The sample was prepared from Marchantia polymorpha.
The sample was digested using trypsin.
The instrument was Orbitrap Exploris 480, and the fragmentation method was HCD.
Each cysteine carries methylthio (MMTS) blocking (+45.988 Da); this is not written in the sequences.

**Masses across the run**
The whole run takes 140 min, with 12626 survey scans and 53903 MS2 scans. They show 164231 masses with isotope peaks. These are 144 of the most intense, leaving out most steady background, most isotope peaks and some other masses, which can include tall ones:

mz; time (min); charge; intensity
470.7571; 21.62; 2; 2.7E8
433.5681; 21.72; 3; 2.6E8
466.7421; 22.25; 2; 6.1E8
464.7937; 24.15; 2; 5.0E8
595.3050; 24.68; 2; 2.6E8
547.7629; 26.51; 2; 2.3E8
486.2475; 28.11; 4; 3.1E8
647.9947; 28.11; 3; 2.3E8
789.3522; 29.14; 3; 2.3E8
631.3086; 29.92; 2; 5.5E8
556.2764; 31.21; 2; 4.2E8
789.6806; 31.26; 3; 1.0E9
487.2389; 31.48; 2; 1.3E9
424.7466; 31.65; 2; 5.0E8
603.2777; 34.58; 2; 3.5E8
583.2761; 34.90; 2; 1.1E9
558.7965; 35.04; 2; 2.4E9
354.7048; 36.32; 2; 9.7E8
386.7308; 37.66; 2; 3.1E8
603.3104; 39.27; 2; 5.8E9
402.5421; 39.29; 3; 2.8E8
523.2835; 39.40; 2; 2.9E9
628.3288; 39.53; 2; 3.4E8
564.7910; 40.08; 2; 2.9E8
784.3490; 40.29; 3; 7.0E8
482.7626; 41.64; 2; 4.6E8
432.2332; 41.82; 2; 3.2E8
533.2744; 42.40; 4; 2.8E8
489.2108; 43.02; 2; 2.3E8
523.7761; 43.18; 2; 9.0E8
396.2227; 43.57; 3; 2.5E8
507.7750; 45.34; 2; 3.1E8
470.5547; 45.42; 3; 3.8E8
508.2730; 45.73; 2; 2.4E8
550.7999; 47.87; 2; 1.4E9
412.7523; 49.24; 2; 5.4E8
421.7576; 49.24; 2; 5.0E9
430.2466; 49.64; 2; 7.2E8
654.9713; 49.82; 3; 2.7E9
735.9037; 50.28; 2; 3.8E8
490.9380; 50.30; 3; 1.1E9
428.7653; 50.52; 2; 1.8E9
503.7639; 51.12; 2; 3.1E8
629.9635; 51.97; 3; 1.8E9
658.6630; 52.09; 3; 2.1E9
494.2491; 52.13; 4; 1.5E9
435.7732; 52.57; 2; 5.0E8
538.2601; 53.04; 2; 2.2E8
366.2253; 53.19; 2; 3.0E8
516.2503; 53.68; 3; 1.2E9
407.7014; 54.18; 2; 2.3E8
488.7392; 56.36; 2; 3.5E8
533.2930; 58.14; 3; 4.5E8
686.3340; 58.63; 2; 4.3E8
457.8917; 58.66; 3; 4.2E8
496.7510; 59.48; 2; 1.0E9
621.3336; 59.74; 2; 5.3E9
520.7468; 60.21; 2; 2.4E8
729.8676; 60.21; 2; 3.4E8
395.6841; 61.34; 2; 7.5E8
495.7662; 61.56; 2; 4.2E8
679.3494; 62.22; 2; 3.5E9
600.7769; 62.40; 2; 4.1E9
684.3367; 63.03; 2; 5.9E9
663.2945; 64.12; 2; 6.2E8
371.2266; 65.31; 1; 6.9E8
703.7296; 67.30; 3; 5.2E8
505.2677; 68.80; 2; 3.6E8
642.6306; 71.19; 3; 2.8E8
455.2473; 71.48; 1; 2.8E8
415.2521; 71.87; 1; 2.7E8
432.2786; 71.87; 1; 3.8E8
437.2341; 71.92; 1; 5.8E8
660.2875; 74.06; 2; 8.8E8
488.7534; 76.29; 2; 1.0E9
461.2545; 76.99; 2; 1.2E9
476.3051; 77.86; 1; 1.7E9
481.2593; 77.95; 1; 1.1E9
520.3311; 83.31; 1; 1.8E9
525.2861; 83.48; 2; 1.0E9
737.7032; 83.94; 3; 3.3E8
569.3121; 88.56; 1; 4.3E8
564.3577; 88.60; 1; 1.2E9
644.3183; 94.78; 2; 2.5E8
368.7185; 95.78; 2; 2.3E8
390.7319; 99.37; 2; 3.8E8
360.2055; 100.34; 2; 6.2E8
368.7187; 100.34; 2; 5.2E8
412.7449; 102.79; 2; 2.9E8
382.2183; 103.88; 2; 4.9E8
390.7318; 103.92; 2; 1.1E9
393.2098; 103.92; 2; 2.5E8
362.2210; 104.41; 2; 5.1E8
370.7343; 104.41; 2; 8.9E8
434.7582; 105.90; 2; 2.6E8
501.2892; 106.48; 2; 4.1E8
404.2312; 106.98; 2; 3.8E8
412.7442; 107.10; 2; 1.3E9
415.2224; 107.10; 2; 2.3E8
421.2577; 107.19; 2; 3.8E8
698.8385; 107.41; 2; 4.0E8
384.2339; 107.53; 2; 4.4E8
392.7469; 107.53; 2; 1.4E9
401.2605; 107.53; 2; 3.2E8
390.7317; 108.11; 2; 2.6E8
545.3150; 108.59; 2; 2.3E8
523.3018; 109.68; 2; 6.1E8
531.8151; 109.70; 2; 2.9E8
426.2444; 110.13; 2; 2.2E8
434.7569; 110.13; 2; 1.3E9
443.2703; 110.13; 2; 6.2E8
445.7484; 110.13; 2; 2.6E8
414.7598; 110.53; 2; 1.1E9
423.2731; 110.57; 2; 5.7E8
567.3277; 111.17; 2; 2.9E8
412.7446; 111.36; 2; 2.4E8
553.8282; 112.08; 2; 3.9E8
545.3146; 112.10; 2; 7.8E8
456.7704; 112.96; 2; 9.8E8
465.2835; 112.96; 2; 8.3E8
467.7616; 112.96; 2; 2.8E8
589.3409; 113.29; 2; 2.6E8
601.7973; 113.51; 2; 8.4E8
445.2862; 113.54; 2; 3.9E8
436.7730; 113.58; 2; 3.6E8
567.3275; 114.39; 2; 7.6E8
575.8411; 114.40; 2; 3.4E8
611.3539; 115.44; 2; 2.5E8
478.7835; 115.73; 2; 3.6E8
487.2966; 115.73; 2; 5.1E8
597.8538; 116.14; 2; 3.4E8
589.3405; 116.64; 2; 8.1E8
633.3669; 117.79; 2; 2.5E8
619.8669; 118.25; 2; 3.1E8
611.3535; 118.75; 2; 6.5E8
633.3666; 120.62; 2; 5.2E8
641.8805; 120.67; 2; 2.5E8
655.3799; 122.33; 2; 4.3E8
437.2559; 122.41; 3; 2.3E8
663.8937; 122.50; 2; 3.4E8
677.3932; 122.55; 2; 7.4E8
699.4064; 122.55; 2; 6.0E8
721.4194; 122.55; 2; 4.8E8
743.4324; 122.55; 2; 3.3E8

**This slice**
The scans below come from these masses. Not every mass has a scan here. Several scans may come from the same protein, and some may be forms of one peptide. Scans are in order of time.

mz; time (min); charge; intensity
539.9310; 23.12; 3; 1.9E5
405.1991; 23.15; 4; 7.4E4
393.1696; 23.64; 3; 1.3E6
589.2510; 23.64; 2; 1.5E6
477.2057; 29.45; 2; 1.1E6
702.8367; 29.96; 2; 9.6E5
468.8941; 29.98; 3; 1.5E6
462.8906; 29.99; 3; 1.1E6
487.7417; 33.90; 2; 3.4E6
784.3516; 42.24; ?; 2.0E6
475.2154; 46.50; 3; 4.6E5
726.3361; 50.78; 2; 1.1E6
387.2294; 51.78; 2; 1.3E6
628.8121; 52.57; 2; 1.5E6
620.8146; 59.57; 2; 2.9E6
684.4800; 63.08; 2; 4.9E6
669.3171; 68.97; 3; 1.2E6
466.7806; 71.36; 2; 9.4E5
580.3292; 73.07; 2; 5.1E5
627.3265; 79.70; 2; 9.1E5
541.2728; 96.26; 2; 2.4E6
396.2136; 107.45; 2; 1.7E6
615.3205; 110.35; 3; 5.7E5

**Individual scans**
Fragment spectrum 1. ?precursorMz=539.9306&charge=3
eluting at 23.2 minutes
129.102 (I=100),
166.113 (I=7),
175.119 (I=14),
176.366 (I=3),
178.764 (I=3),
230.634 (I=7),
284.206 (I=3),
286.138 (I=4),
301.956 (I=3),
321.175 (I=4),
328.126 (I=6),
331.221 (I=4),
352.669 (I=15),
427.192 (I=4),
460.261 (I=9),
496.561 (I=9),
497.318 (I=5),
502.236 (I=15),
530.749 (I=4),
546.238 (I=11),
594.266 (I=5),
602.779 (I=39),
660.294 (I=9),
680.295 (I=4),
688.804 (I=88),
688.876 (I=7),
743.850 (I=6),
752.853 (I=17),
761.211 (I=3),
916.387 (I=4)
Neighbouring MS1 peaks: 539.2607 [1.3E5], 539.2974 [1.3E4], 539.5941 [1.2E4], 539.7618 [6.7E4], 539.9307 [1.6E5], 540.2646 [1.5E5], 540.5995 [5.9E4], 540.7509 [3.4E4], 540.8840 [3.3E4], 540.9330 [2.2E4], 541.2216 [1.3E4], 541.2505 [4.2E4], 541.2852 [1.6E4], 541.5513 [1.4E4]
Match: IKGDLGTNDEDERR - almost certain, 99%
Protein: DUF1279 domain-containing protein (AXG93_4620s2150, A0A176VX69)
Fragment ions: {"688.804": "y12^2", "602.779": "y10^2", "752.853": "y13^2", "502.236": "y13^3", "352.669": "y5^2", "175.119": "y1", "546.238": "y9^2", "660.294": "y11^2", "460.261": "y3", "230.634": "y3^2", "166.113": "y2^2", "743.850": "y13-H2O^2", "594.266": "y10-NH3^2", "331.221": "y2", "680.295": "y12-NH3^2", "286.138": "internal GDL"}

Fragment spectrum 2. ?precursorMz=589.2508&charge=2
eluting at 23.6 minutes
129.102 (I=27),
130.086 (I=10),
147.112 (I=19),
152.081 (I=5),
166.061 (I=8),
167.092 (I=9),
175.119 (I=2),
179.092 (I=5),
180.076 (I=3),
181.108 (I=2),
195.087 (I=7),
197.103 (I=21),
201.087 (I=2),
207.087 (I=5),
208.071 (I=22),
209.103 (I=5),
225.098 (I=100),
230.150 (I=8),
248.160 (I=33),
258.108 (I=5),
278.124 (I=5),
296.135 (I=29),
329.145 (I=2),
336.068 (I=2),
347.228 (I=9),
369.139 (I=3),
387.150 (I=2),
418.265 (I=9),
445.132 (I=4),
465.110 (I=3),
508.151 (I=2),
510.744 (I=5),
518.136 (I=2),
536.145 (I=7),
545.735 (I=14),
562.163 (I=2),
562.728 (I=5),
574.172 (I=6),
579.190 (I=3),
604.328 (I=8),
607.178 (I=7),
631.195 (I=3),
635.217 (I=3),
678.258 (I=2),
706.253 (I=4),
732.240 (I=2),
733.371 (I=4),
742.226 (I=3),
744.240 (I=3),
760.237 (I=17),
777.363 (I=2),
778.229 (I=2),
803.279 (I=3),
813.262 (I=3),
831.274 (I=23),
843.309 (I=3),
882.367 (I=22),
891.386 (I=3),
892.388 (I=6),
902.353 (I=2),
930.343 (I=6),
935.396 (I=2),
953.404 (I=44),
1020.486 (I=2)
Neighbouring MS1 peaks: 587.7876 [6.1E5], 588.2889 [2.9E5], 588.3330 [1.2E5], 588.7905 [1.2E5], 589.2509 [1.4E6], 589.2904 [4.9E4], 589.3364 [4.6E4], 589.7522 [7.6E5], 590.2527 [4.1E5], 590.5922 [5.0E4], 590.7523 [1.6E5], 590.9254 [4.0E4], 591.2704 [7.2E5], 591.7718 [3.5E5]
Match: SHACEGEAVTK - almost certain, 99%
Protein: H/ACA ribonucleoprotein complex subunit (AXG93_2931s1510, A0A176VVS4)
Fragment ions: {"225.098": "b2", "953.404": "y9", "248.160": "y2", "296.135": "b3", "129.102": "y1-H2O", "831.274": "b8", "882.367": "y8", "197.103": "a2", "147.112": "y1", "760.237": "b7", "545.735": "y10^2", "130.086": "y1-NH3", "418.265": "y4", "347.228": "y3", "604.328": "y6", "230.150": "y2-H2O", "930.343": "b9", "574.172": "b5", "258.108": "internal GEA", "209.103": "internal HA", "278.124": "b3-H2O", "207.087": "b2-H2O", "733.371": "y7", "445.132": "b4", "631.195": "b6", "813.262": "b8-H2O", "803.279": "a8", "742.226": "b7-H2O", "465.110": "internal CEGE", "732.240": "a7", "336.068": "internal CEG", "935.396": "y9-H2O", "181.108": "internal HA-CO", "902.353": "a9", "387.150": "internal EGEA", "201.087": "internal EA"}

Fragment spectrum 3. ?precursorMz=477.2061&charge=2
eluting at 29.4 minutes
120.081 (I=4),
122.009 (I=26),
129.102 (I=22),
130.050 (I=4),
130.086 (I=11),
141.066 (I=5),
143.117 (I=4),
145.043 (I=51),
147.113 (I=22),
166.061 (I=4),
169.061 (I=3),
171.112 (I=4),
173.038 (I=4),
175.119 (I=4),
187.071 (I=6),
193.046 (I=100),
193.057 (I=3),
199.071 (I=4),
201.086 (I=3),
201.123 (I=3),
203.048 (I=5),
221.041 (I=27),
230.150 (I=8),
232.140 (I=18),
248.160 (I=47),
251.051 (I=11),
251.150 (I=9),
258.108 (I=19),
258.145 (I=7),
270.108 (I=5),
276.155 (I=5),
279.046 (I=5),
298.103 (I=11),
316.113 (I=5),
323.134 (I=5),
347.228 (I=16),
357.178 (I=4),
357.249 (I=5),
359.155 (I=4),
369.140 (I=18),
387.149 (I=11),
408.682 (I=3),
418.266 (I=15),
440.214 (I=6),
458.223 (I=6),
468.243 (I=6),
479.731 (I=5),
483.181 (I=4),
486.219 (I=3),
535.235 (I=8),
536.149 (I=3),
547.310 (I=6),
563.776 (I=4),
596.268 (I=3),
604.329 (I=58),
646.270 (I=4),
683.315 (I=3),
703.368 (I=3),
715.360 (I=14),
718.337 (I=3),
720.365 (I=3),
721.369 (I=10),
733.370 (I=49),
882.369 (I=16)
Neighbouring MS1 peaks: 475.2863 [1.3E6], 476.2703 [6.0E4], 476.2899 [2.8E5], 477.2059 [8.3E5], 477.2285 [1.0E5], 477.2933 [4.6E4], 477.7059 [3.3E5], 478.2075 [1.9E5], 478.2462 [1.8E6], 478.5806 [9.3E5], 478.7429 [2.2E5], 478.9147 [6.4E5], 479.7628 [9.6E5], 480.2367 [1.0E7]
Against scan 2, this peptide measures about 224.09 Da lighter. Shared peaks include scan 2's y1, y2, y3, y4, y6, y7 and y8. Shifted by that mass: that scan's b4 to 221.041 (b2 here), b7 to 536.149 (b5 here).
Match: ACEGEAVTK - almost certain, 99%
Protein: H/ACA ribonucleoprotein complex subunit (AXG93_2931s1510, A0A176VVS4)
Fragment ions: {"193.046": "a2", "604.329": "y6", "733.370": "y7", "248.160": "y2", "221.041": "b2", "129.102": "y1-H2O", "147.113": "y1", "258.108": "internal GEA", "882.369": "y8", "347.228": "y3", "418.266": "y4", "715.360": "y7-H2O", "298.103": "internal EGE-H2O", "251.051": "internal CE-CO", "387.149": "internal EGEA", "130.086": "y1-NH3", "230.150": "y2-H2O", "187.071": "internal EG", "547.310": "y5", "279.046": "internal CE", "316.113": "internal EGE", "143.117": "internal AV-CO", "357.178": "internal GEAV", "171.112": "internal AV", "201.123": "y4-NH3^2", "201.086": "internal EA", "169.061": "internal EG-H2O", "536.149": "b5"}

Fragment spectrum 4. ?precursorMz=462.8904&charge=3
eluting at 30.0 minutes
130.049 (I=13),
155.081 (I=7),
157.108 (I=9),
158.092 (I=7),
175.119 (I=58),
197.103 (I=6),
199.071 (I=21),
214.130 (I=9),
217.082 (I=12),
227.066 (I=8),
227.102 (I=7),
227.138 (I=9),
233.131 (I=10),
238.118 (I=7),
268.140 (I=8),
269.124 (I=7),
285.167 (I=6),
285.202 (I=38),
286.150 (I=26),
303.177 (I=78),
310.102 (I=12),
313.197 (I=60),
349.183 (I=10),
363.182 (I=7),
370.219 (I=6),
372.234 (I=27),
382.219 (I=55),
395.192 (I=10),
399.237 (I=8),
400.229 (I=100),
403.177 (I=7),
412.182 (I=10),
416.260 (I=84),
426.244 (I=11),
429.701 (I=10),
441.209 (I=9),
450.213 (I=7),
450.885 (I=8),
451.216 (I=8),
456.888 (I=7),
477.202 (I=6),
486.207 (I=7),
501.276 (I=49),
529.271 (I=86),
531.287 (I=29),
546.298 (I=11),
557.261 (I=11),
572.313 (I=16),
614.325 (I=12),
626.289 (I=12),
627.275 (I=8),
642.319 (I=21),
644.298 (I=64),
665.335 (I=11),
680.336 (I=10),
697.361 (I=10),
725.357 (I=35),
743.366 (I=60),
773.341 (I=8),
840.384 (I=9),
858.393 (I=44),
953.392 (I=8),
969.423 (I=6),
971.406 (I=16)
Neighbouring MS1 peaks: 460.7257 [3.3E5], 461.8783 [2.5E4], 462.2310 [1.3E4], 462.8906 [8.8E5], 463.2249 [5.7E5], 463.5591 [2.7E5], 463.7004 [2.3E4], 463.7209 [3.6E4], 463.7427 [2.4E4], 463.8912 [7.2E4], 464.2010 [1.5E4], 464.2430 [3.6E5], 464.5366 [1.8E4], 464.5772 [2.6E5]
Match: RGVSEDET[-18.0106]DIQR - highly likely, 90%
Protein: Calcium-transporting ATPase (Mp_6g04050, A0AAF6BNC2)
Fragment ions: {"400.229": "b4", "529.271": "b5", "416.260": "y3", "303.177": "y2", "644.298": "b6", "313.197": "b3", "743.366": "y6", "175.119": "y1", "382.219": "b4-H2O", "501.276": "a5", "858.393": "y7", "285.202": "a3", "725.357": "y6-H2O", "531.287": "y4", "372.234": "a4", "286.150": "y2-NH3", "199.071": "internal T[-18.0106]D", "971.406": "b9", "614.325": "y5", "626.289": "b6-H2O", "217.082": "internal SE", "429.701": "y7^2", "214.130": "b2", "157.108": "y1-H2O", "840.384": "y7-H2O", "953.392": "b9-H2O", "773.341": "b7", "627.275": "b6-NH3", "399.237": "y3-NH3", "486.207": "b9^2", "363.182": "y6-H2O^2", "158.092": "y1-NH3", "456.888": "p-H2O^3", "477.202": "b9-H2O^2", "197.103": "b2-NH3", "285.167": "y2-H2O", "969.423": "y8-H2O"}

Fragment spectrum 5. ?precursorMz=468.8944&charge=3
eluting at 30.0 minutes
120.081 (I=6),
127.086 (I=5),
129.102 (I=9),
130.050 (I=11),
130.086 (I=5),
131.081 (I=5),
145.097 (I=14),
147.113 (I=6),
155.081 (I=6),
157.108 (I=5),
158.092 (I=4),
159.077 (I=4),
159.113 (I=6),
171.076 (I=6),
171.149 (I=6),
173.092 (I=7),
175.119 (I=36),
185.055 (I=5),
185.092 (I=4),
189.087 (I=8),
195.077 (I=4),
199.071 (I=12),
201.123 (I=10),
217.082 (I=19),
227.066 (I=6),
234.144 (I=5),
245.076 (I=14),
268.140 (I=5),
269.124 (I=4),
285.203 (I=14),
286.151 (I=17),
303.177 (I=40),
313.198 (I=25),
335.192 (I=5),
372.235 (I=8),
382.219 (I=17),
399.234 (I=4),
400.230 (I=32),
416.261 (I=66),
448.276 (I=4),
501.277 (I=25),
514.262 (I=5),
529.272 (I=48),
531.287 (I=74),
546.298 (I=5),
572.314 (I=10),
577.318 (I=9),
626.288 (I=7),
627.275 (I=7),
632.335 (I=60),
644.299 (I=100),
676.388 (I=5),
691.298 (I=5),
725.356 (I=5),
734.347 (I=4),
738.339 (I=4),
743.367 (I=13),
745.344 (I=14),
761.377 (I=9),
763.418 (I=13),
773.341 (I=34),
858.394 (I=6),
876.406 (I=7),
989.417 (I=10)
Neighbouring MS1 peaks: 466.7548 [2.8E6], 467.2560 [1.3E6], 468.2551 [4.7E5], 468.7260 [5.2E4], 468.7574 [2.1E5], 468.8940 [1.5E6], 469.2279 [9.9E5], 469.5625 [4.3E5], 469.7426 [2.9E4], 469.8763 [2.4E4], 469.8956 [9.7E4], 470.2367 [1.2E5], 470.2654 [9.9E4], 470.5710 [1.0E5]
Against scan 4, the neutral mass is about 18.01 Da heavier. Shared peaks include that scan's b4, b5, b6, b7, y1, y2, y3 and y4. Shifted by that mass: scan 4's b9 to 989.417, y5 to 632.335, y6 to 761.377, y7 to 876.406.
Match: RGVSEDETDIQR - almost certain, 99%
Protein: Calcium-transporting ATPase (Mp_6g04050, A0AAF6BNC2)
Fragment ions: {"644.299": "b6", "531.287": "y4", "416.261": "y3", "632.335": "y5", "529.272": "b5", "303.177": "y2", "175.119": "y1", "773.341": "b7", "400.230": "b4", "313.198": "b3", "501.277": "a5", "217.082": "internal SE", "286.151": "y2-NH3", "382.219": "b4-H2O", "285.203": "a3", "745.344": "a7", "245.076": "internal ED", "743.367": "y6-H2O", "199.071": "internal SE-H2O", "989.417": "b9", "761.377": "y6", "189.087": "internal SE-CO", "372.235": "a4", "626.288": "b6-H2O", "876.406": "y7", "627.275": "b6-NH3", "858.394": "y7-H2O", "227.066": "internal ED-H2O", "514.262": "y4-NH3", "157.108": "y1-H2O", "399.234": "y3-NH3", "158.092": "y1-NH3"}
Probable second peptide in the scan: ATSVELTSK, 2+, precursor 468.25. Ions: y1 147.113, b2 173.092, y2 234.144, y3 335.192, y4 448.276, y5 577.318, y6 676.388, y7 763.418

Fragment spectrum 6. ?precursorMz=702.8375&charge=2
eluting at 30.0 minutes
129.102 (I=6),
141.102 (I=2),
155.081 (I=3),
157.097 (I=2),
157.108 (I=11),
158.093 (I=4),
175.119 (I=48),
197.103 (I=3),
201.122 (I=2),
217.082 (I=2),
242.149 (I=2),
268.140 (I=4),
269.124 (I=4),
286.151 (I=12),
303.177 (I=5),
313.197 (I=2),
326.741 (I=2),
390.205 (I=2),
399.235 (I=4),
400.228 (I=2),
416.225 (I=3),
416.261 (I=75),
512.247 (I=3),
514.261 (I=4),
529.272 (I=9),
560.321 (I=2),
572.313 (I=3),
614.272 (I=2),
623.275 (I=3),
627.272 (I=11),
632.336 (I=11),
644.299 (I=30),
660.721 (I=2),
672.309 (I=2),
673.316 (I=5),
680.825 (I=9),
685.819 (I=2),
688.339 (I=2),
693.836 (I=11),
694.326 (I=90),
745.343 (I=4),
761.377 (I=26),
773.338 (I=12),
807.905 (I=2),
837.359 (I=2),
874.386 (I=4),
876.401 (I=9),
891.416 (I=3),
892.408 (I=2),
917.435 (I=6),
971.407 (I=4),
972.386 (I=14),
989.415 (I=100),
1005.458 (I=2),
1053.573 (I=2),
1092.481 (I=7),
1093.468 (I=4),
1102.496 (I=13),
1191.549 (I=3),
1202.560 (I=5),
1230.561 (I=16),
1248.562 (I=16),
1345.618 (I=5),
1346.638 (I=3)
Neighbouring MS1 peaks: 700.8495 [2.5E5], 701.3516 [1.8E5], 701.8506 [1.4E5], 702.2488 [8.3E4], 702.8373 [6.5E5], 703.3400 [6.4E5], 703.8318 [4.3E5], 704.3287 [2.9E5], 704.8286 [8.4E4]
Same neutral mass as scan 5, at another charge and at about the same time. Recurring here: scan 5's b7, b9, y1, y2, y3, y5, y6 and y7.
Match: RGVSEDETDIQR - almost certain, 99%
Protein: Calcium-transporting ATPase (Mp_6g04050, A0AAF6BNC2)
Fragment ions: {"989.415": "b9", "694.326": "p-NH3^2", "416.261": "y3", "175.119": "y1", "644.299": "b6", "761.377": "y6", "1248.562": "y11", "1230.561": "b11", "972.386": "b9-NH3", "1102.496": "b10", "773.338": "b7", "286.151": "y2-NH3", "693.836": "p-H2O^2", "157.108": "y1-H2O", "632.336": "y5", "627.272": "b6-NH3", "529.272": "b5", "876.401": "y7", "1092.481": "y9", "129.102": "internal GV-CO", "1202.560": "a11", "303.177": "y2", "971.407": "b9-H2O", "158.093": "y1-NH3", "399.235": "y3-NH3", "745.343": "a7", "874.386": "b8", "514.261": "y4-NH3", "1191.549": "y10", "197.103": "b2-NH3", "512.247": "b5-NH3", "217.082": "internal SE", "242.149": "internal IQ", "1005.458": "y8", "313.197": "b3", "157.097": "internal GV", "400.228": "b4"}

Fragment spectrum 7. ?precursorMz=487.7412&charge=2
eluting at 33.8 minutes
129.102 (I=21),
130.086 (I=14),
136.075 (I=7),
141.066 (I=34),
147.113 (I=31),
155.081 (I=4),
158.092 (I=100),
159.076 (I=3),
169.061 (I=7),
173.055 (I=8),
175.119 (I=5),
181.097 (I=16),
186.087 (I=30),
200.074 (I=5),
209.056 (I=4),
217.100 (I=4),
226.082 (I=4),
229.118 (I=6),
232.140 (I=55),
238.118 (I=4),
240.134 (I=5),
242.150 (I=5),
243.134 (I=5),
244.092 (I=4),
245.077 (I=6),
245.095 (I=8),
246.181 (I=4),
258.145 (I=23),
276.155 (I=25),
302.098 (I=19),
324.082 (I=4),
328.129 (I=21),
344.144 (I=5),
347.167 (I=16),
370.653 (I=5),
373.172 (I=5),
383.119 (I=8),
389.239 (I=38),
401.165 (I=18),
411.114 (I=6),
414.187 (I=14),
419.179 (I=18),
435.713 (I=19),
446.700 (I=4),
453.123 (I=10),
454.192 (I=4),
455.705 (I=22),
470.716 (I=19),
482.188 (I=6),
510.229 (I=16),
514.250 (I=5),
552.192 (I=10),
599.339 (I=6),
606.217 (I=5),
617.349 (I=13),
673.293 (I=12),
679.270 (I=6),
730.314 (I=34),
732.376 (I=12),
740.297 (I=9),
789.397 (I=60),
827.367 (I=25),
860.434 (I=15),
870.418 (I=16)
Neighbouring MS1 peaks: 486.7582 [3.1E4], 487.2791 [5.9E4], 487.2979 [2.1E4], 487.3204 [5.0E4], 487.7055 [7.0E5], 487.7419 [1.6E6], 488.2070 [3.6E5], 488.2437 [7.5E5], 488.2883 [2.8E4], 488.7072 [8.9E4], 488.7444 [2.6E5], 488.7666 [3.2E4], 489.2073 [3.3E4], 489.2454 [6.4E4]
Match: NAGDEVLEK - almost certain, 99%
Protein: Calcium-transporting ATPase (Mp_6g04050, A0AAF6BNC2)
Fragment ions: {"158.092": "a2", "789.397": "y7", "389.239": "y3", "147.113": "y1", "186.087": "b2", "276.155": "y2", "258.145": "y2-H2O", "129.102": "y1-H2O", "302.098": "internal GDE", "401.165": "internal GDEV", "860.434": "y8", "130.086": "y1-NH3", "617.349": "y5", "732.376": "y6", "169.061": "b2-NH3", "599.339": "y5-H2O", "344.144": "internal DEV", "226.082": "b3-NH3", "244.092": "internal AGD"}
Probable second peptide in the scan: M[+15.9949]PGYYDGR, 2+, precursor 487.70. Ions: y1 175.119, y2 232.140, b2 245.095, y3 347.167, y4 510.229, y5 673.293, y6 730.314, y7 827.367

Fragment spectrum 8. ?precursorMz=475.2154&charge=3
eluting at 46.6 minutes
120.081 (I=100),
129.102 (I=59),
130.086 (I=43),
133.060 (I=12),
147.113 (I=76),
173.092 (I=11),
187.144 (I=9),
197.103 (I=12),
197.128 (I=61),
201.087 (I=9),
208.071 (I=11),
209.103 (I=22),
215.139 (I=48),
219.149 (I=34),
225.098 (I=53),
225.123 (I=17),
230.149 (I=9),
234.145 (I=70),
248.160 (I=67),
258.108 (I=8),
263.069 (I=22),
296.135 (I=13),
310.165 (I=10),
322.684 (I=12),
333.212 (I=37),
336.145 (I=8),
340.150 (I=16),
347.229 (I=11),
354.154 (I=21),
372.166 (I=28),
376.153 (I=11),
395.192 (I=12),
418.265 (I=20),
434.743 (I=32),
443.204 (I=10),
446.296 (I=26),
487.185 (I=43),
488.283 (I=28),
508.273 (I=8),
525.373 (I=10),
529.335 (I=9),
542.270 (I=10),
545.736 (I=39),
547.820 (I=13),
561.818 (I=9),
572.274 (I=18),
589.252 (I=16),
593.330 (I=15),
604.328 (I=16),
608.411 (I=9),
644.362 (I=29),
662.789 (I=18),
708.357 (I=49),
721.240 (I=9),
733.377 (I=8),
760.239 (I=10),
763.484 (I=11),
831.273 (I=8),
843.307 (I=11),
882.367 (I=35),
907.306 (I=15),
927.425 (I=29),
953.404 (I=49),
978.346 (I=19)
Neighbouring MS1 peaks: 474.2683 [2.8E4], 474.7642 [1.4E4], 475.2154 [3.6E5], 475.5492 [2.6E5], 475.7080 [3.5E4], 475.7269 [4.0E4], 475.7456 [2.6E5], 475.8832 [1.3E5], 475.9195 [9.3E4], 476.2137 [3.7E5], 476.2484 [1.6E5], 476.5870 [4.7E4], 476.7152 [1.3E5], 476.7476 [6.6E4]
Relative to scan 2, this peptide measures about 246.14 Da heavier. Recurring here: scan 2's y2, y3, y4, y6, y7, y8, y9 and y10^2. Shifted by that mass: that scan's b3 to 542.270 (b5 here).
Match: VFSHACEGEAVTK - almost certain, 99%
Protein: H/ACA ribonucleoprotein complex subunit (AXG93_2931s1510, A0A176VVS4)
Fragment ions: {"120.081": "immonium F", "147.113": "y1", "248.160": "y2", "129.102": "y1-H2O", "953.404": "y9", "130.086": "y1-NH3", "545.736": "y10^2", "882.367": "y8", "219.149": "a2", "372.166": "internal FSH", "354.154": "internal FSH-H2O", "418.265": "y4", "662.789": "y12^2", "589.252": "y11^2", "604.328": "y6", "296.135": "internal SHA", "347.229": "y3", "443.204": "internal FSHA", "542.270": "b5", "230.149": "y2-H2O", "258.108": "internal GEA", "733.377": "y7"}

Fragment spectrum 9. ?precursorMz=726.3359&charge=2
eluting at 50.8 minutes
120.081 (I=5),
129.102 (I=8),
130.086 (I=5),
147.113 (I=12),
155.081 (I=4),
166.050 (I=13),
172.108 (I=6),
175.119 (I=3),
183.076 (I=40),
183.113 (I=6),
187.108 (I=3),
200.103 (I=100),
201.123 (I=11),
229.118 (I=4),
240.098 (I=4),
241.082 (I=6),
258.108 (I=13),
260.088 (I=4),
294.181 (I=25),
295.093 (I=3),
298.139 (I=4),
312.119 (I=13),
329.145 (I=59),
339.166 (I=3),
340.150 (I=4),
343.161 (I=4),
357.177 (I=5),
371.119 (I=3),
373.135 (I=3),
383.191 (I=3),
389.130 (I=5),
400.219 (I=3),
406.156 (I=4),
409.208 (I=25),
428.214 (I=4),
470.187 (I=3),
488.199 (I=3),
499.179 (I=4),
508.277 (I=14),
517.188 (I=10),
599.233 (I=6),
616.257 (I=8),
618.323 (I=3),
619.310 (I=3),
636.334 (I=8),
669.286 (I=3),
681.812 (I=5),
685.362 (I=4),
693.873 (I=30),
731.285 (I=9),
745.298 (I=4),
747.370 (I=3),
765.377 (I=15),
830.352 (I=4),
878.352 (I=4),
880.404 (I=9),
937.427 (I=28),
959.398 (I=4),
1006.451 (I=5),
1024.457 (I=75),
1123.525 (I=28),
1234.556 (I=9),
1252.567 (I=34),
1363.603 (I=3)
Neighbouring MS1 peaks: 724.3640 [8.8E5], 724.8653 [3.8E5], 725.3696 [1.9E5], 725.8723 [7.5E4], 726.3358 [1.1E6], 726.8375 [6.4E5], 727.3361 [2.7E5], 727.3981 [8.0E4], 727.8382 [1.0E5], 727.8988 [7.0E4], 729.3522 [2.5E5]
Match: AQEVSGDEQVDFK - almost certain, 99%
Protein: Peptide-methionine (R)-S-oxide reductase (AXG93_517s1290, A0A176VI72)
Fragment ions: {"200.103": "b2", "1024.457": "y9", "329.145": "b3", "183.076": "b2-NH3", "1252.567": "y11", "1123.525": "y10", "937.427": "y8", "294.181": "y2", "409.208": "y3", "765.377": "y6", "508.277": "y4", "312.119": "b3-NH3", "258.108": "internal QE", "147.113": "y1", "201.123": "internal EV-CO", "880.404": "y7", "1234.556": "y11-H2O", "129.102": "y1-H2O", "636.334": "y5", "172.108": "a2", "681.812": "y12-H2O^2", "1006.451": "y9-H2O", "389.130": "internal SGDE", "120.081": "immonium F", "130.086": "y1-NH3", "357.177": "internal QEV", "343.161": "internal QVD", "260.088": "internal SGD", "428.214": "b4", "240.098": "internal QE-H2O", "229.118": "internal EV", "669.286": "b7-H2O", "339.166": "internal QEV-H2O", "383.191": "y6^2", "373.135": "internal DEQ", "1363.603": "y12-NH3", "747.370": "y6-H2O", "400.219": "a4", "187.108": "internal VS", "618.323": "y5-H2O", "619.310": "y5-NH3"}

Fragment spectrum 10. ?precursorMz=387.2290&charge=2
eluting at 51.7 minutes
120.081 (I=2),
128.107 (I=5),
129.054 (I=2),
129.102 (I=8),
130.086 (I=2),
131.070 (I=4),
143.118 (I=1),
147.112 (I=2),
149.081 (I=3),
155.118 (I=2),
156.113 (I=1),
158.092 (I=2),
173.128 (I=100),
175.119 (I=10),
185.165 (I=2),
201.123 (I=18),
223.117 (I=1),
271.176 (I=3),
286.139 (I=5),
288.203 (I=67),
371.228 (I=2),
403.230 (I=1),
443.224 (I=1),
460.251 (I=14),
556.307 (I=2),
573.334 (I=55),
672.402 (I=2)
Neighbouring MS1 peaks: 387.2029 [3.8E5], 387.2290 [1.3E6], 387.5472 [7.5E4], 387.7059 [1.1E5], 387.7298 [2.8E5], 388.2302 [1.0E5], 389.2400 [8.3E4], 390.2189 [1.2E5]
Match: TVLGDIR - almost certain, 99%
Protein: pyridoxal 5'-phosphate synthase (glutamine hydrolyzing) (AXG93_2590s1040, A0A176VQC0)
Fragment ions: {"173.128": "a2", "288.203": "y2", "573.334": "y5", "201.123": "b2", "460.251": "y4", "175.119": "y1", "286.139": "internal LGD", "271.176": "y2-NH3", "672.402": "y6", "556.307": "y5-NH3", "158.092": "y1-NH3", "371.228": "b4", "403.230": "y3", "443.224": "y4-NH3"}

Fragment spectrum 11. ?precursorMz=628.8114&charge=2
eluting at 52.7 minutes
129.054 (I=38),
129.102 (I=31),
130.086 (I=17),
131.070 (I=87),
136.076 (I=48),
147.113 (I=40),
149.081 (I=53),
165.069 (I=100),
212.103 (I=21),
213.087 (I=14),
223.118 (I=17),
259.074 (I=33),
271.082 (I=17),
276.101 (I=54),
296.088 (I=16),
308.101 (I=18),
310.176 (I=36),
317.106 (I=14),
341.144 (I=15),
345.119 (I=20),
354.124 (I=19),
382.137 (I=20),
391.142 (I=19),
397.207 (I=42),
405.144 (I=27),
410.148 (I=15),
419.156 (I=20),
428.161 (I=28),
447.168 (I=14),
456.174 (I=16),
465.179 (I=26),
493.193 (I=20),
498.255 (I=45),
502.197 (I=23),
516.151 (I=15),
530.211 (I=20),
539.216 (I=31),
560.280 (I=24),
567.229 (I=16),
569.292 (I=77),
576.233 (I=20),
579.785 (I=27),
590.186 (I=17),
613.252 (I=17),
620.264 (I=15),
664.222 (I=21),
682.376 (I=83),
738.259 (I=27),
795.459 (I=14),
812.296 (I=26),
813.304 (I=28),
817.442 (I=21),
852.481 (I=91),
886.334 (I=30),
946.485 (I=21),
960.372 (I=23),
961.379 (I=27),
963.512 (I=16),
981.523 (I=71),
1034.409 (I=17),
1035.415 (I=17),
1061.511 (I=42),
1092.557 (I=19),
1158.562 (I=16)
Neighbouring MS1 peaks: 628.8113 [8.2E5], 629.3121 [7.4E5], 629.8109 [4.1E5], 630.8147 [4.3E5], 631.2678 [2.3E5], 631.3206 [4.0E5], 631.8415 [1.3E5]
Match: M[+15.9949]QEGIIATSYK - almost certain, 99%
Protein: H/ACA ribonucleoprotein complex subunit (AXG93_2931s1510, A0A176VVS4)
Fragment ions: {"852.481": "y8", "682.376": "y6", "569.292": "y5", "981.523": "y9", "276.101": "b2", "136.076": "immonium Y", "498.255": "y4", "397.207": "y3", "147.113": "y1", "310.176": "y2", "259.074": "b2-NH3", "129.102": "y1-H2O", "405.144": "b3", "212.103": "b2-CH4SO", "1092.557": "y10-NH3", "130.086": "y1-NH3", "963.512": "y9-H2O", "341.144": "b3-CH4SO", "795.459": "y7"}

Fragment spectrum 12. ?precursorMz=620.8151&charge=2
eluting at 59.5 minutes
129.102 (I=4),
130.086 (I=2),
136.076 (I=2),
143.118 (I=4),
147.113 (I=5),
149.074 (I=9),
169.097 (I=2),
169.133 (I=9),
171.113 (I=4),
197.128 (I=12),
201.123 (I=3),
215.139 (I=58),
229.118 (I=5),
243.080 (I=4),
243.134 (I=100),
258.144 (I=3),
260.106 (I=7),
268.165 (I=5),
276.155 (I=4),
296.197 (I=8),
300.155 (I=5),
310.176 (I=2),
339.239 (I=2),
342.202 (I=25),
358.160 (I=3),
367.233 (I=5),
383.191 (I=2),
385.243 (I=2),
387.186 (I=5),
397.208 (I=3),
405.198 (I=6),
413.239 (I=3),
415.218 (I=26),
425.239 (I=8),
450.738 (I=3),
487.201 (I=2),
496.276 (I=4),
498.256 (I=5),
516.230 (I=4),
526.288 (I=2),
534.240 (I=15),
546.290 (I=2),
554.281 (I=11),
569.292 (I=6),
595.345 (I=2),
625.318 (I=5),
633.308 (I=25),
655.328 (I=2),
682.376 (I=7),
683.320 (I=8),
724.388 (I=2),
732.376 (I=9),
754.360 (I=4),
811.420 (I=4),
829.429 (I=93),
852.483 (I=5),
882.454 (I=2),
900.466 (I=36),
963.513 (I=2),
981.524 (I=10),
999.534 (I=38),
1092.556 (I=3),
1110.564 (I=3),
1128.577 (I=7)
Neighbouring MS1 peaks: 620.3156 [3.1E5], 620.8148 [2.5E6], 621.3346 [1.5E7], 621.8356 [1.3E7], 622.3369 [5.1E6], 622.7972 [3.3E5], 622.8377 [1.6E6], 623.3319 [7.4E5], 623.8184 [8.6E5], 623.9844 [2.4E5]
Relative to scan 11, the neutral mass is about 15.99 Da lighter. The peaks in common include scan 11's y1, y2, y3, y4, y5, y6, y8 and y9. Shifted by that mass: scan 11's b2 to 260.106.
Match: MQEGIIATSYK - highly likely, 90%
Protein: H/ACA ribonucleoprotein complex subunit (AXG93_2931s1510, A0A176VVS4)
Fragment ions: {"981.524": "y9", "682.376": "y6", "260.106": "b2", "569.292": "y5", "852.483": "y8", "147.113": "y1", "498.256": "y4", "243.080": "b2-NH3", "129.102": "y1-H2O", "397.208": "y3", "1092.556": "y10-NH3", "546.290": "y10-H2O^2", "130.086": "y1-NH3", "963.513": "y9-H2O", "136.076": "immonium Y", "310.176": "y2"}
Probable second peptide in the scan: LEVAPVVEEEK, 2+, precursor 621.33. Ions: b2 243.134, y2 276.155, b3 342.202, y3 405.198, b4 413.239, y4 534.240, y5 633.308, y6 732.376, y7 829.429, y8 900.466, y9 999.534, y10 1128.577

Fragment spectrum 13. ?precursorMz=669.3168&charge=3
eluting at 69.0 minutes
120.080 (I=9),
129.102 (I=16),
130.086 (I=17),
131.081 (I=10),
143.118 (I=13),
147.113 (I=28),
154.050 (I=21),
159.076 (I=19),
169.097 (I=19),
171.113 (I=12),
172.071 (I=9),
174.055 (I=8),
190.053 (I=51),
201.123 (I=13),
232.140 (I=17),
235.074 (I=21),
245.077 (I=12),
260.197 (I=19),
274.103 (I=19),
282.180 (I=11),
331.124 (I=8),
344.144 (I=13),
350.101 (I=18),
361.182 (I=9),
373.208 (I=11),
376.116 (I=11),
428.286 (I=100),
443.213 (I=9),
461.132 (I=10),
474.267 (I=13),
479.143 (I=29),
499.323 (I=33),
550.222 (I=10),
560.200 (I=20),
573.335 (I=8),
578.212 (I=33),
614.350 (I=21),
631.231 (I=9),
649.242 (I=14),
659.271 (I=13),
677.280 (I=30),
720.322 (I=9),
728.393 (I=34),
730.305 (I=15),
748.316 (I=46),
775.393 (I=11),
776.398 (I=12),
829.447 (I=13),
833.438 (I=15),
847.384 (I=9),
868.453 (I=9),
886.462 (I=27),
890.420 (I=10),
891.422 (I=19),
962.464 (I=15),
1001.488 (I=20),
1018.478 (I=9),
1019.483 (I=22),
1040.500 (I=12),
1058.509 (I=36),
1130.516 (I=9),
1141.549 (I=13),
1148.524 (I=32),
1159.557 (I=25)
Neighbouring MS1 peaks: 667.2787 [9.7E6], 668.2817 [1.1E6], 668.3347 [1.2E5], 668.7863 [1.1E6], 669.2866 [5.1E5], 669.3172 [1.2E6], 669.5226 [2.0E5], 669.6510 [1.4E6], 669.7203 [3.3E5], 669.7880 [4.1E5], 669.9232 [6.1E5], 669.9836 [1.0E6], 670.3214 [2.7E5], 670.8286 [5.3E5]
Match: SM[+15.9949]DEVVAVTGDGTNDAPALK - almost certain, 99%
Protein: Calcium-transporting ATPase (Mp_6g04050, A0AAF6BNC2)
Fragment ions: {"428.286": "y4", "748.316": "b7", "1058.509": "y11", "728.393": "y7", "499.323": "y5", "578.212": "b5", "677.280": "b6", "479.143": "b4", "147.113": "y1", "886.462": "y9", "1159.557": "y12", "235.074": "b2", "614.350": "y6", "560.200": "b5-H2O", "1001.488": "y10", "169.097": "internal AP", "260.197": "y2", "274.103": "internal TGD", "159.076": "internal TG", "350.101": "b3", "130.086": "y1-NH3", "129.102": "y1-H2O", "730.305": "b7-H2O", "143.118": "internal VA-CO", "1141.549": "y12-H2O", "829.447": "y8", "659.271": "b6-H2O", "201.123": "internal VT", "344.144": "internal DEV", "1040.500": "y11-H2O", "171.113": "internal VA", "245.077": "internal DE", "282.180": "internal PAL", "461.132": "b4-H2O", "131.081": "internal TG-CO", "720.322": "a7", "443.213": "internal DEVV", "868.453": "y9-H2O", "847.384": "b8", "331.124": "internal TND"}

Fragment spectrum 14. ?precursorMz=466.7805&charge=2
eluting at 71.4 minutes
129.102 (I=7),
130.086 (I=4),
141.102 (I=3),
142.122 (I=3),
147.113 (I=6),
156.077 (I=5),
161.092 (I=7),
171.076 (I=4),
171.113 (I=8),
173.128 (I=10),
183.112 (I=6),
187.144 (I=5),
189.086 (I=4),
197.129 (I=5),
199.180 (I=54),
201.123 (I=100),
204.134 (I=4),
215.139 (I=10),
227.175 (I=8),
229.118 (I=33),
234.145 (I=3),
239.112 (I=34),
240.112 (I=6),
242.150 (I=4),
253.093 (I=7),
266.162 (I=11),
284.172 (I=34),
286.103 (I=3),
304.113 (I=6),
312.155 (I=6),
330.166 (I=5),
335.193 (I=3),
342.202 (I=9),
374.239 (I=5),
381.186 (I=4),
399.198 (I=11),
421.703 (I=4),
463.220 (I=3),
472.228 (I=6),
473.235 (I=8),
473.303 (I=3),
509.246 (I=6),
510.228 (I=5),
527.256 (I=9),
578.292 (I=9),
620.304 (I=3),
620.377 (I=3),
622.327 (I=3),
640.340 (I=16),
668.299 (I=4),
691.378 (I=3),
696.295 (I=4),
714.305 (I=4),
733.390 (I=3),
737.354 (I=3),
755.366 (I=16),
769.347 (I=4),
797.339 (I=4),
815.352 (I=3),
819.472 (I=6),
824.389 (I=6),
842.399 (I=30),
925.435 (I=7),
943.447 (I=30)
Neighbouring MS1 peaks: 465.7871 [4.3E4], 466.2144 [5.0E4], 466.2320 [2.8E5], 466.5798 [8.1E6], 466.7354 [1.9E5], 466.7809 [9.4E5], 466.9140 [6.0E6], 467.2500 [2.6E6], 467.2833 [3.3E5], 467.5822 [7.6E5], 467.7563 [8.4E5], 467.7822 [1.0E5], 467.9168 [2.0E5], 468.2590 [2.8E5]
Match: LGAAFVGLGK - highly likely, 90%
Protein: STI1 domain-containing protein (AXG93_2953s1090, A0A176WLB3)
Fragment ions: {"171.113": "b2", "129.102": "y1-H2O", "819.472": "y9", "147.113": "y1", "374.239": "y4", "130.086": "y1-NH3", "242.150": "b3", "204.134": "y2", "473.303": "y5", "620.377": "y6"}
Probable second peptide in the scan: LLDLTSDLQDHK, 3+, precursor 466.58. Ions: b2 227.175, y2 284.172, b3 342.202, y3 399.198, y4 527.256, y5 640.340, y6 755.366, y7 842.399, y8 943.447

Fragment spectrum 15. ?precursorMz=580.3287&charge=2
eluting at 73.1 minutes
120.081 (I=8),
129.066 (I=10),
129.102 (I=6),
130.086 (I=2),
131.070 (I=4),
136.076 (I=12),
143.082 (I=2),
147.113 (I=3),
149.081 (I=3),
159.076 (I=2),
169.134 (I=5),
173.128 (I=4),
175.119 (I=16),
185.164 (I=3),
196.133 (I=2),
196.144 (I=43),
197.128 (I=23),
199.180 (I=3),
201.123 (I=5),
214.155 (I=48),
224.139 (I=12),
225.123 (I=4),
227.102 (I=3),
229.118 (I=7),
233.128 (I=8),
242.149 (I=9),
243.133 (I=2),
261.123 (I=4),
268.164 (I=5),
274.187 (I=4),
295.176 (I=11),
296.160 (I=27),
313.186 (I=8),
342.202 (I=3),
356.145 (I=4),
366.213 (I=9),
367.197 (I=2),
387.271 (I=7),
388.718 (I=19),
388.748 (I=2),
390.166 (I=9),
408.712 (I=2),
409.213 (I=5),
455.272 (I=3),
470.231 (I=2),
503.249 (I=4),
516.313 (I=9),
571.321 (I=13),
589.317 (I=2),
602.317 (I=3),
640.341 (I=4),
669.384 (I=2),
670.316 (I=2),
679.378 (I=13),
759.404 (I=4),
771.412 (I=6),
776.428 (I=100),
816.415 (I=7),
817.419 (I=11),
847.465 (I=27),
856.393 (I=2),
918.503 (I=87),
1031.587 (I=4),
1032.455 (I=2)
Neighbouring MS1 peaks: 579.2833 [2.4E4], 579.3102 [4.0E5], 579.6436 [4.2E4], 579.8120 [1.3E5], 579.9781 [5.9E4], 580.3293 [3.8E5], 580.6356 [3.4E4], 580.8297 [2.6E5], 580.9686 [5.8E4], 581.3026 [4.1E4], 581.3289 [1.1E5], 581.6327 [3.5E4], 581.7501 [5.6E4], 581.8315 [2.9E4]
Match: QIAAPYELVR - almost certain, 99%
Protein: pyridoxal 5'-phosphate synthase (glutamine hydrolyzing) (AXG93_2590s1040, A0A176VQC0)
Fragment ions: {"776.428": "y6", "918.503": "y8", "214.155": "a2", "847.465": "y7", "296.160": "b3-NH3", "388.718": "y6^2", "175.119": "y1", "679.378": "y5", "571.321": "p-H2O^2", "136.076": "immonium Y", "224.139": "b2-H2O", "295.176": "b3-H2O", "390.166": "internal PYE", "242.149": "b2", "366.213": "b4-H2O", "516.313": "y4", "313.186": "b3", "233.128": "internal PY-CO", "387.271": "y3", "225.123": "b2-NH3", "261.123": "internal PY", "1031.587": "y9", "759.404": "y6-NH3", "503.249": "internal PYEL", "274.187": "y2", "342.202": "internal ELV", "602.317": "internal PYELV", "367.197": "b4-NH3", "143.082": "internal AA", "243.133": "internal EL"}

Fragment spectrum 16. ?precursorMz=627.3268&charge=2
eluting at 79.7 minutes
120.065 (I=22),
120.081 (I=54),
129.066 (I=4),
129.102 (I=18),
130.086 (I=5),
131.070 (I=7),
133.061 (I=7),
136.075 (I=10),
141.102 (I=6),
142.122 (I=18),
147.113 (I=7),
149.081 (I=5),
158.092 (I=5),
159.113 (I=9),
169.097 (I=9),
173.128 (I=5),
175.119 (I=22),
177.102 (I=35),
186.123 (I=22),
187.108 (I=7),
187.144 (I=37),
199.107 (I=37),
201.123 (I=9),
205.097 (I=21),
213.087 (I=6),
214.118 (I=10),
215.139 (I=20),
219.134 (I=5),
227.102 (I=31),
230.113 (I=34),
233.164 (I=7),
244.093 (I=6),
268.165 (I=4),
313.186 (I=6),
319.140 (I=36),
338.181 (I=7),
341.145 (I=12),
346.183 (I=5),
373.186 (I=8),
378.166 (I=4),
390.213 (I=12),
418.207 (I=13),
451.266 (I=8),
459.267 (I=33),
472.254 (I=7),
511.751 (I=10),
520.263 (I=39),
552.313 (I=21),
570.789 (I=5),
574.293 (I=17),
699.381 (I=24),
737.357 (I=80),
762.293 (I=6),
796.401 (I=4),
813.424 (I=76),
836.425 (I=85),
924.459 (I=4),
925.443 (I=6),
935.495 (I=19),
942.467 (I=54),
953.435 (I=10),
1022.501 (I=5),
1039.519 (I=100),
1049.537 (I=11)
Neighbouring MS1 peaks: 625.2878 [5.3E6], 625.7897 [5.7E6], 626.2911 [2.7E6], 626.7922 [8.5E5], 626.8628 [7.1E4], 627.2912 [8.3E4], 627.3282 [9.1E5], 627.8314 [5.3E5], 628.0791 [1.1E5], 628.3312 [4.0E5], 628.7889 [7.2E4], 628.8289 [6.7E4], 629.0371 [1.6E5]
Match: ITPENFTLYR - almost certain, 99%
Protein: Calcium-transporting ATPase (Mp_6g04050, A0AAF6BNC2)
Fragment ions: {"1039.519": "y8", "813.424": "y6", "120.081": "immonium F", "942.467": "y7", "520.263": "y8^2", "199.107": "internal TP", "187.144": "a2", "227.102": "internal PE", "699.381": "y5", "175.119": "y1", "552.313": "y4", "215.139": "b2", "341.145": "internal PEN", "136.075": "immonium Y", "511.751": "y8-NH3^2", "451.266": "y3", "338.181": "y2", "244.093": "internal EN", "925.443": "y7-NH3", "158.092": "y1-NH3", "1022.501": "y8-NH3", "570.789": "y9^2", "924.459": "y7-H2O", "796.401": "y6-NH3"}

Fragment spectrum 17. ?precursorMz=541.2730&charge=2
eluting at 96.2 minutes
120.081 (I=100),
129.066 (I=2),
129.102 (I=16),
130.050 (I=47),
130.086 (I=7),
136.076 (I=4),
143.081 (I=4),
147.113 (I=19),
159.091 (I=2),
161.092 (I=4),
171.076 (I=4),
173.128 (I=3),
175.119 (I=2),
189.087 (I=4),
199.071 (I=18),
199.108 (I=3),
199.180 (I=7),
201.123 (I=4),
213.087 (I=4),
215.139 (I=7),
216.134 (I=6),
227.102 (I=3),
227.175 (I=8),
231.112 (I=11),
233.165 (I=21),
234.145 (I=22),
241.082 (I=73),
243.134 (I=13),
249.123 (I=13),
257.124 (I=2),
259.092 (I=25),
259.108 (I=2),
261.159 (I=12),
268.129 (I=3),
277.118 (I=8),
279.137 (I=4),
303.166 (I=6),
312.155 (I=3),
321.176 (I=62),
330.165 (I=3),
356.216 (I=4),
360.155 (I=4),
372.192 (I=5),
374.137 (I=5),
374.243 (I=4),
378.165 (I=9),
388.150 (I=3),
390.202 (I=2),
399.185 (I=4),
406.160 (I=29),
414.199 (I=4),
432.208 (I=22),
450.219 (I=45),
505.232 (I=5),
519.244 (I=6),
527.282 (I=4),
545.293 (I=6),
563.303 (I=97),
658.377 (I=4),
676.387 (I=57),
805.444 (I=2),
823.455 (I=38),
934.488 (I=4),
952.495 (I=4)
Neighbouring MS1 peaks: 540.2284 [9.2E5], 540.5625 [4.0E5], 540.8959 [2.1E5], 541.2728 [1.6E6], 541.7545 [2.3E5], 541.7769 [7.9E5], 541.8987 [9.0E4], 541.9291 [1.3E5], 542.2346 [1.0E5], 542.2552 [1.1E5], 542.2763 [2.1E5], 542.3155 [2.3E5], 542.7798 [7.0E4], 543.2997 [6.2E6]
Match: [+42.0106]-SEFILESSK - almost certain, 99%
Protein: Calcium-transporting ATPase (Mp_6g04050, A0AAF6BNC2)
Fragment ions: {"120.081": "immonium F", "563.303": "y5", "241.082": "b2-H2O", "321.176": "y3", "676.387": "y6", "130.050": "b1", "450.219": "y4", "823.455": "y7", "406.160": "b3", "259.092": "b2", "234.145": "y2", "432.208": "y4-H2O", "233.165": "internal FI-CO", "147.113": "y1", "129.102": "y1-H2O", "243.134": "internal LE", "249.123": "internal EF-CO", "261.159": "internal FI", "378.165": "a3", "227.175": "internal IL", "277.118": "internal EF", "130.086": "y1-NH3", "215.139": "internal LE-CO", "199.180": "internal IL-CO", "545.293": "y5-H2O", "519.244": "b4", "216.134": "y2-H2O", "303.166": "y3-H2O", "372.192": "internal EFI-H2O", "934.488": "y8-H2O", "952.495": "y8", "356.216": "internal ILE", "374.243": "internal FIL", "658.377": "y6-H2O", "330.165": "internal LES", "388.150": "b3-H2O", "312.155": "internal LES-H2O", "805.444": "y7-H2O", "390.202": "internal EFI", "259.108": "internal EF-H2O"}

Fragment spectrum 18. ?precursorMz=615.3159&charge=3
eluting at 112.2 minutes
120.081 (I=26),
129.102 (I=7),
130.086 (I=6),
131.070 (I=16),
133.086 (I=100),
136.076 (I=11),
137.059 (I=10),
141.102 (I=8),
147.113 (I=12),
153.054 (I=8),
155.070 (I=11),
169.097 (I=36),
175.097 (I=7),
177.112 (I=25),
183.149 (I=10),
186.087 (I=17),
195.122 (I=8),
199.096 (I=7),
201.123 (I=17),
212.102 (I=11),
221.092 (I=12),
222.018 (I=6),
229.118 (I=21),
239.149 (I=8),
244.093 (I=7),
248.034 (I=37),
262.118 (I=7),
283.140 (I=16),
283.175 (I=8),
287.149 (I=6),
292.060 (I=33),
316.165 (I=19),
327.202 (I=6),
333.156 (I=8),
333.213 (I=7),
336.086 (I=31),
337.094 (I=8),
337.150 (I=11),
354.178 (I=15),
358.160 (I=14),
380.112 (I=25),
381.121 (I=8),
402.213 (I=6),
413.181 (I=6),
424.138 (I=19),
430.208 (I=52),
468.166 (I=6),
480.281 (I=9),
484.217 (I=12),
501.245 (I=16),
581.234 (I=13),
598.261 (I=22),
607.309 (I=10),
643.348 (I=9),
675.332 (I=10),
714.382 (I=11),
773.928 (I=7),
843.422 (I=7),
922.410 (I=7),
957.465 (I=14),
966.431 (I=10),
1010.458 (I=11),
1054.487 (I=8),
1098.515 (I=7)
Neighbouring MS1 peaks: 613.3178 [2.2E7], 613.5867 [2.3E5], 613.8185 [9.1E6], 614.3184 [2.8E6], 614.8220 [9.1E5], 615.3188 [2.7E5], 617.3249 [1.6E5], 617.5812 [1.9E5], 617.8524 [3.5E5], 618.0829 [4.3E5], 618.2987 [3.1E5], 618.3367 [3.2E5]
Match: VEEIFGPINEAYFSVK isolated at M+2 - almost certain, 99%
Protein: H/ACA ribonucleoprotein complex subunit (AXG93_2931s1510, A0A176VVS4)
Fragment ions: {"120.081": "immonium F", "229.118": "b2", "201.123": "a2", "957.465": "y8", "358.160": "b3", "147.113": "y1", "714.382": "y6", "136.076": "immonium Y", "675.332": "b6", "643.348": "y5", "480.281": "y4", "129.102": "y1-H2O", "333.213": "y3", "843.422": "y7", "130.086": "y1-NH3"}

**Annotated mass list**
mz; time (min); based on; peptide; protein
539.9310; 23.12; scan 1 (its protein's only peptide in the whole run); IKGDLGTNDEDERR; DUF1279 domain-containing protein (A0A176VX69) (rests on one peptide)
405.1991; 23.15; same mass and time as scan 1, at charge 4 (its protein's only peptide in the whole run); IKGDLGTNDEDERR; DUF1279 domain-containing protein (A0A176VX69) (rests on one peptide)
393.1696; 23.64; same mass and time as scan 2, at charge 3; SHACEGEAVTK; H/ACA ribonucleoprotein complex subunit (A0A176VVS4)
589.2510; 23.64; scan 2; SHACEGEAVTK; H/ACA ribonucleoprotein complex subunit (A0A176VVS4)
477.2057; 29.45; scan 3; ACEGEAVTK; H/ACA ribonucleoprotein complex subunit (A0A176VVS4)
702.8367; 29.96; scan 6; RGVSEDETDIQR; Calcium-transporting ATPase (A0AAF6BNC2)
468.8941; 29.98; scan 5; RGVSEDETDIQR; Calcium-transporting ATPase (A0AAF6BNC2)
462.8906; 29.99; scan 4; RGVSEDET[-18.0106]DIQR; Calcium-transporting ATPase (A0AAF6BNC2)
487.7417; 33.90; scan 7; NAGDEVLEK; Calcium-transporting ATPase (A0AAF6BNC2)
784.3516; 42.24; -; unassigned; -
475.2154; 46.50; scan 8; VFSHACEGEAVTK; H/ACA ribonucleoprotein complex subunit (A0A176VVS4)
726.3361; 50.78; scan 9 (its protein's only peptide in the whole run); AQEVSGDEQVDFK; Peptide-methionine (R)-S-oxide reductase (A0A176VI72) (rests on one peptide)
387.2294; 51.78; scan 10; TVLGDIR; pyridoxal 5'-phosphate synthase (glutamine hydrolyzing) (A0A176VQC0)
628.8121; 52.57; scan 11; M[+15.9949]QEGIIATSYK; H/ACA ribonucleoprotein complex subunit (A0A176VVS4)
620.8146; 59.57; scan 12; MQEGIIATSYK; H/ACA ribonucleoprotein complex subunit (A0A176VVS4)
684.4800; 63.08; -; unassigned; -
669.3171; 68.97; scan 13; SM[+15.9949]DEVVAVTGDGTNDAPALK; Calcium-transporting ATPase (A0AAF6BNC2)
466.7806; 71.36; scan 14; LGAAFVGLGK; STI1 domain-containing protein (A0A176WLB3)
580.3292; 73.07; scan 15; QIAAPYELVR; pyridoxal 5'-phosphate synthase (glutamine hydrolyzing) (A0A176VQC0)
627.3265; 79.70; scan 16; ITPENFTLYR; Calcium-transporting ATPase (A0AAF6BNC2)
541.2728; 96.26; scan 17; [+42.0106]-SEFILESSK; Calcium-transporting ATPase (A0AAF6BNC2)
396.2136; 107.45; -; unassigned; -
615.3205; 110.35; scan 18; VEEIFGPINEAYFSVK isolated at M+2; H/ACA ribonucleoprotein complex subunit (A0A176VVS4)

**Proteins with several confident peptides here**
- Scans 2, 3, 8, 11, 12 and 18: 5 peptides of H/ACA ribonucleoprotein complex subunit (AXG93_2931s1510, A0A176VVS4). These scans cover residues 54-66 and 90-116 of its 285 residues.
- Scans 4, 5, 6, 7, 13, 16 and 17: 5 peptides of Calcium-transporting ATPase (Mp_6g04050, A0AAF6BNC2). These scans cover residues 2-19, 72-81, 127-138 and 733-752 of its 1033 residues.
- Scans 10 and 15: 2 peptides of pyridoxal 5'-phosphate synthase (glutamine hydrolyzing) (AXG93_2590s1040, A0A176VQC0). These scans cover residues 182-188 and 204-213 of its 383 residues.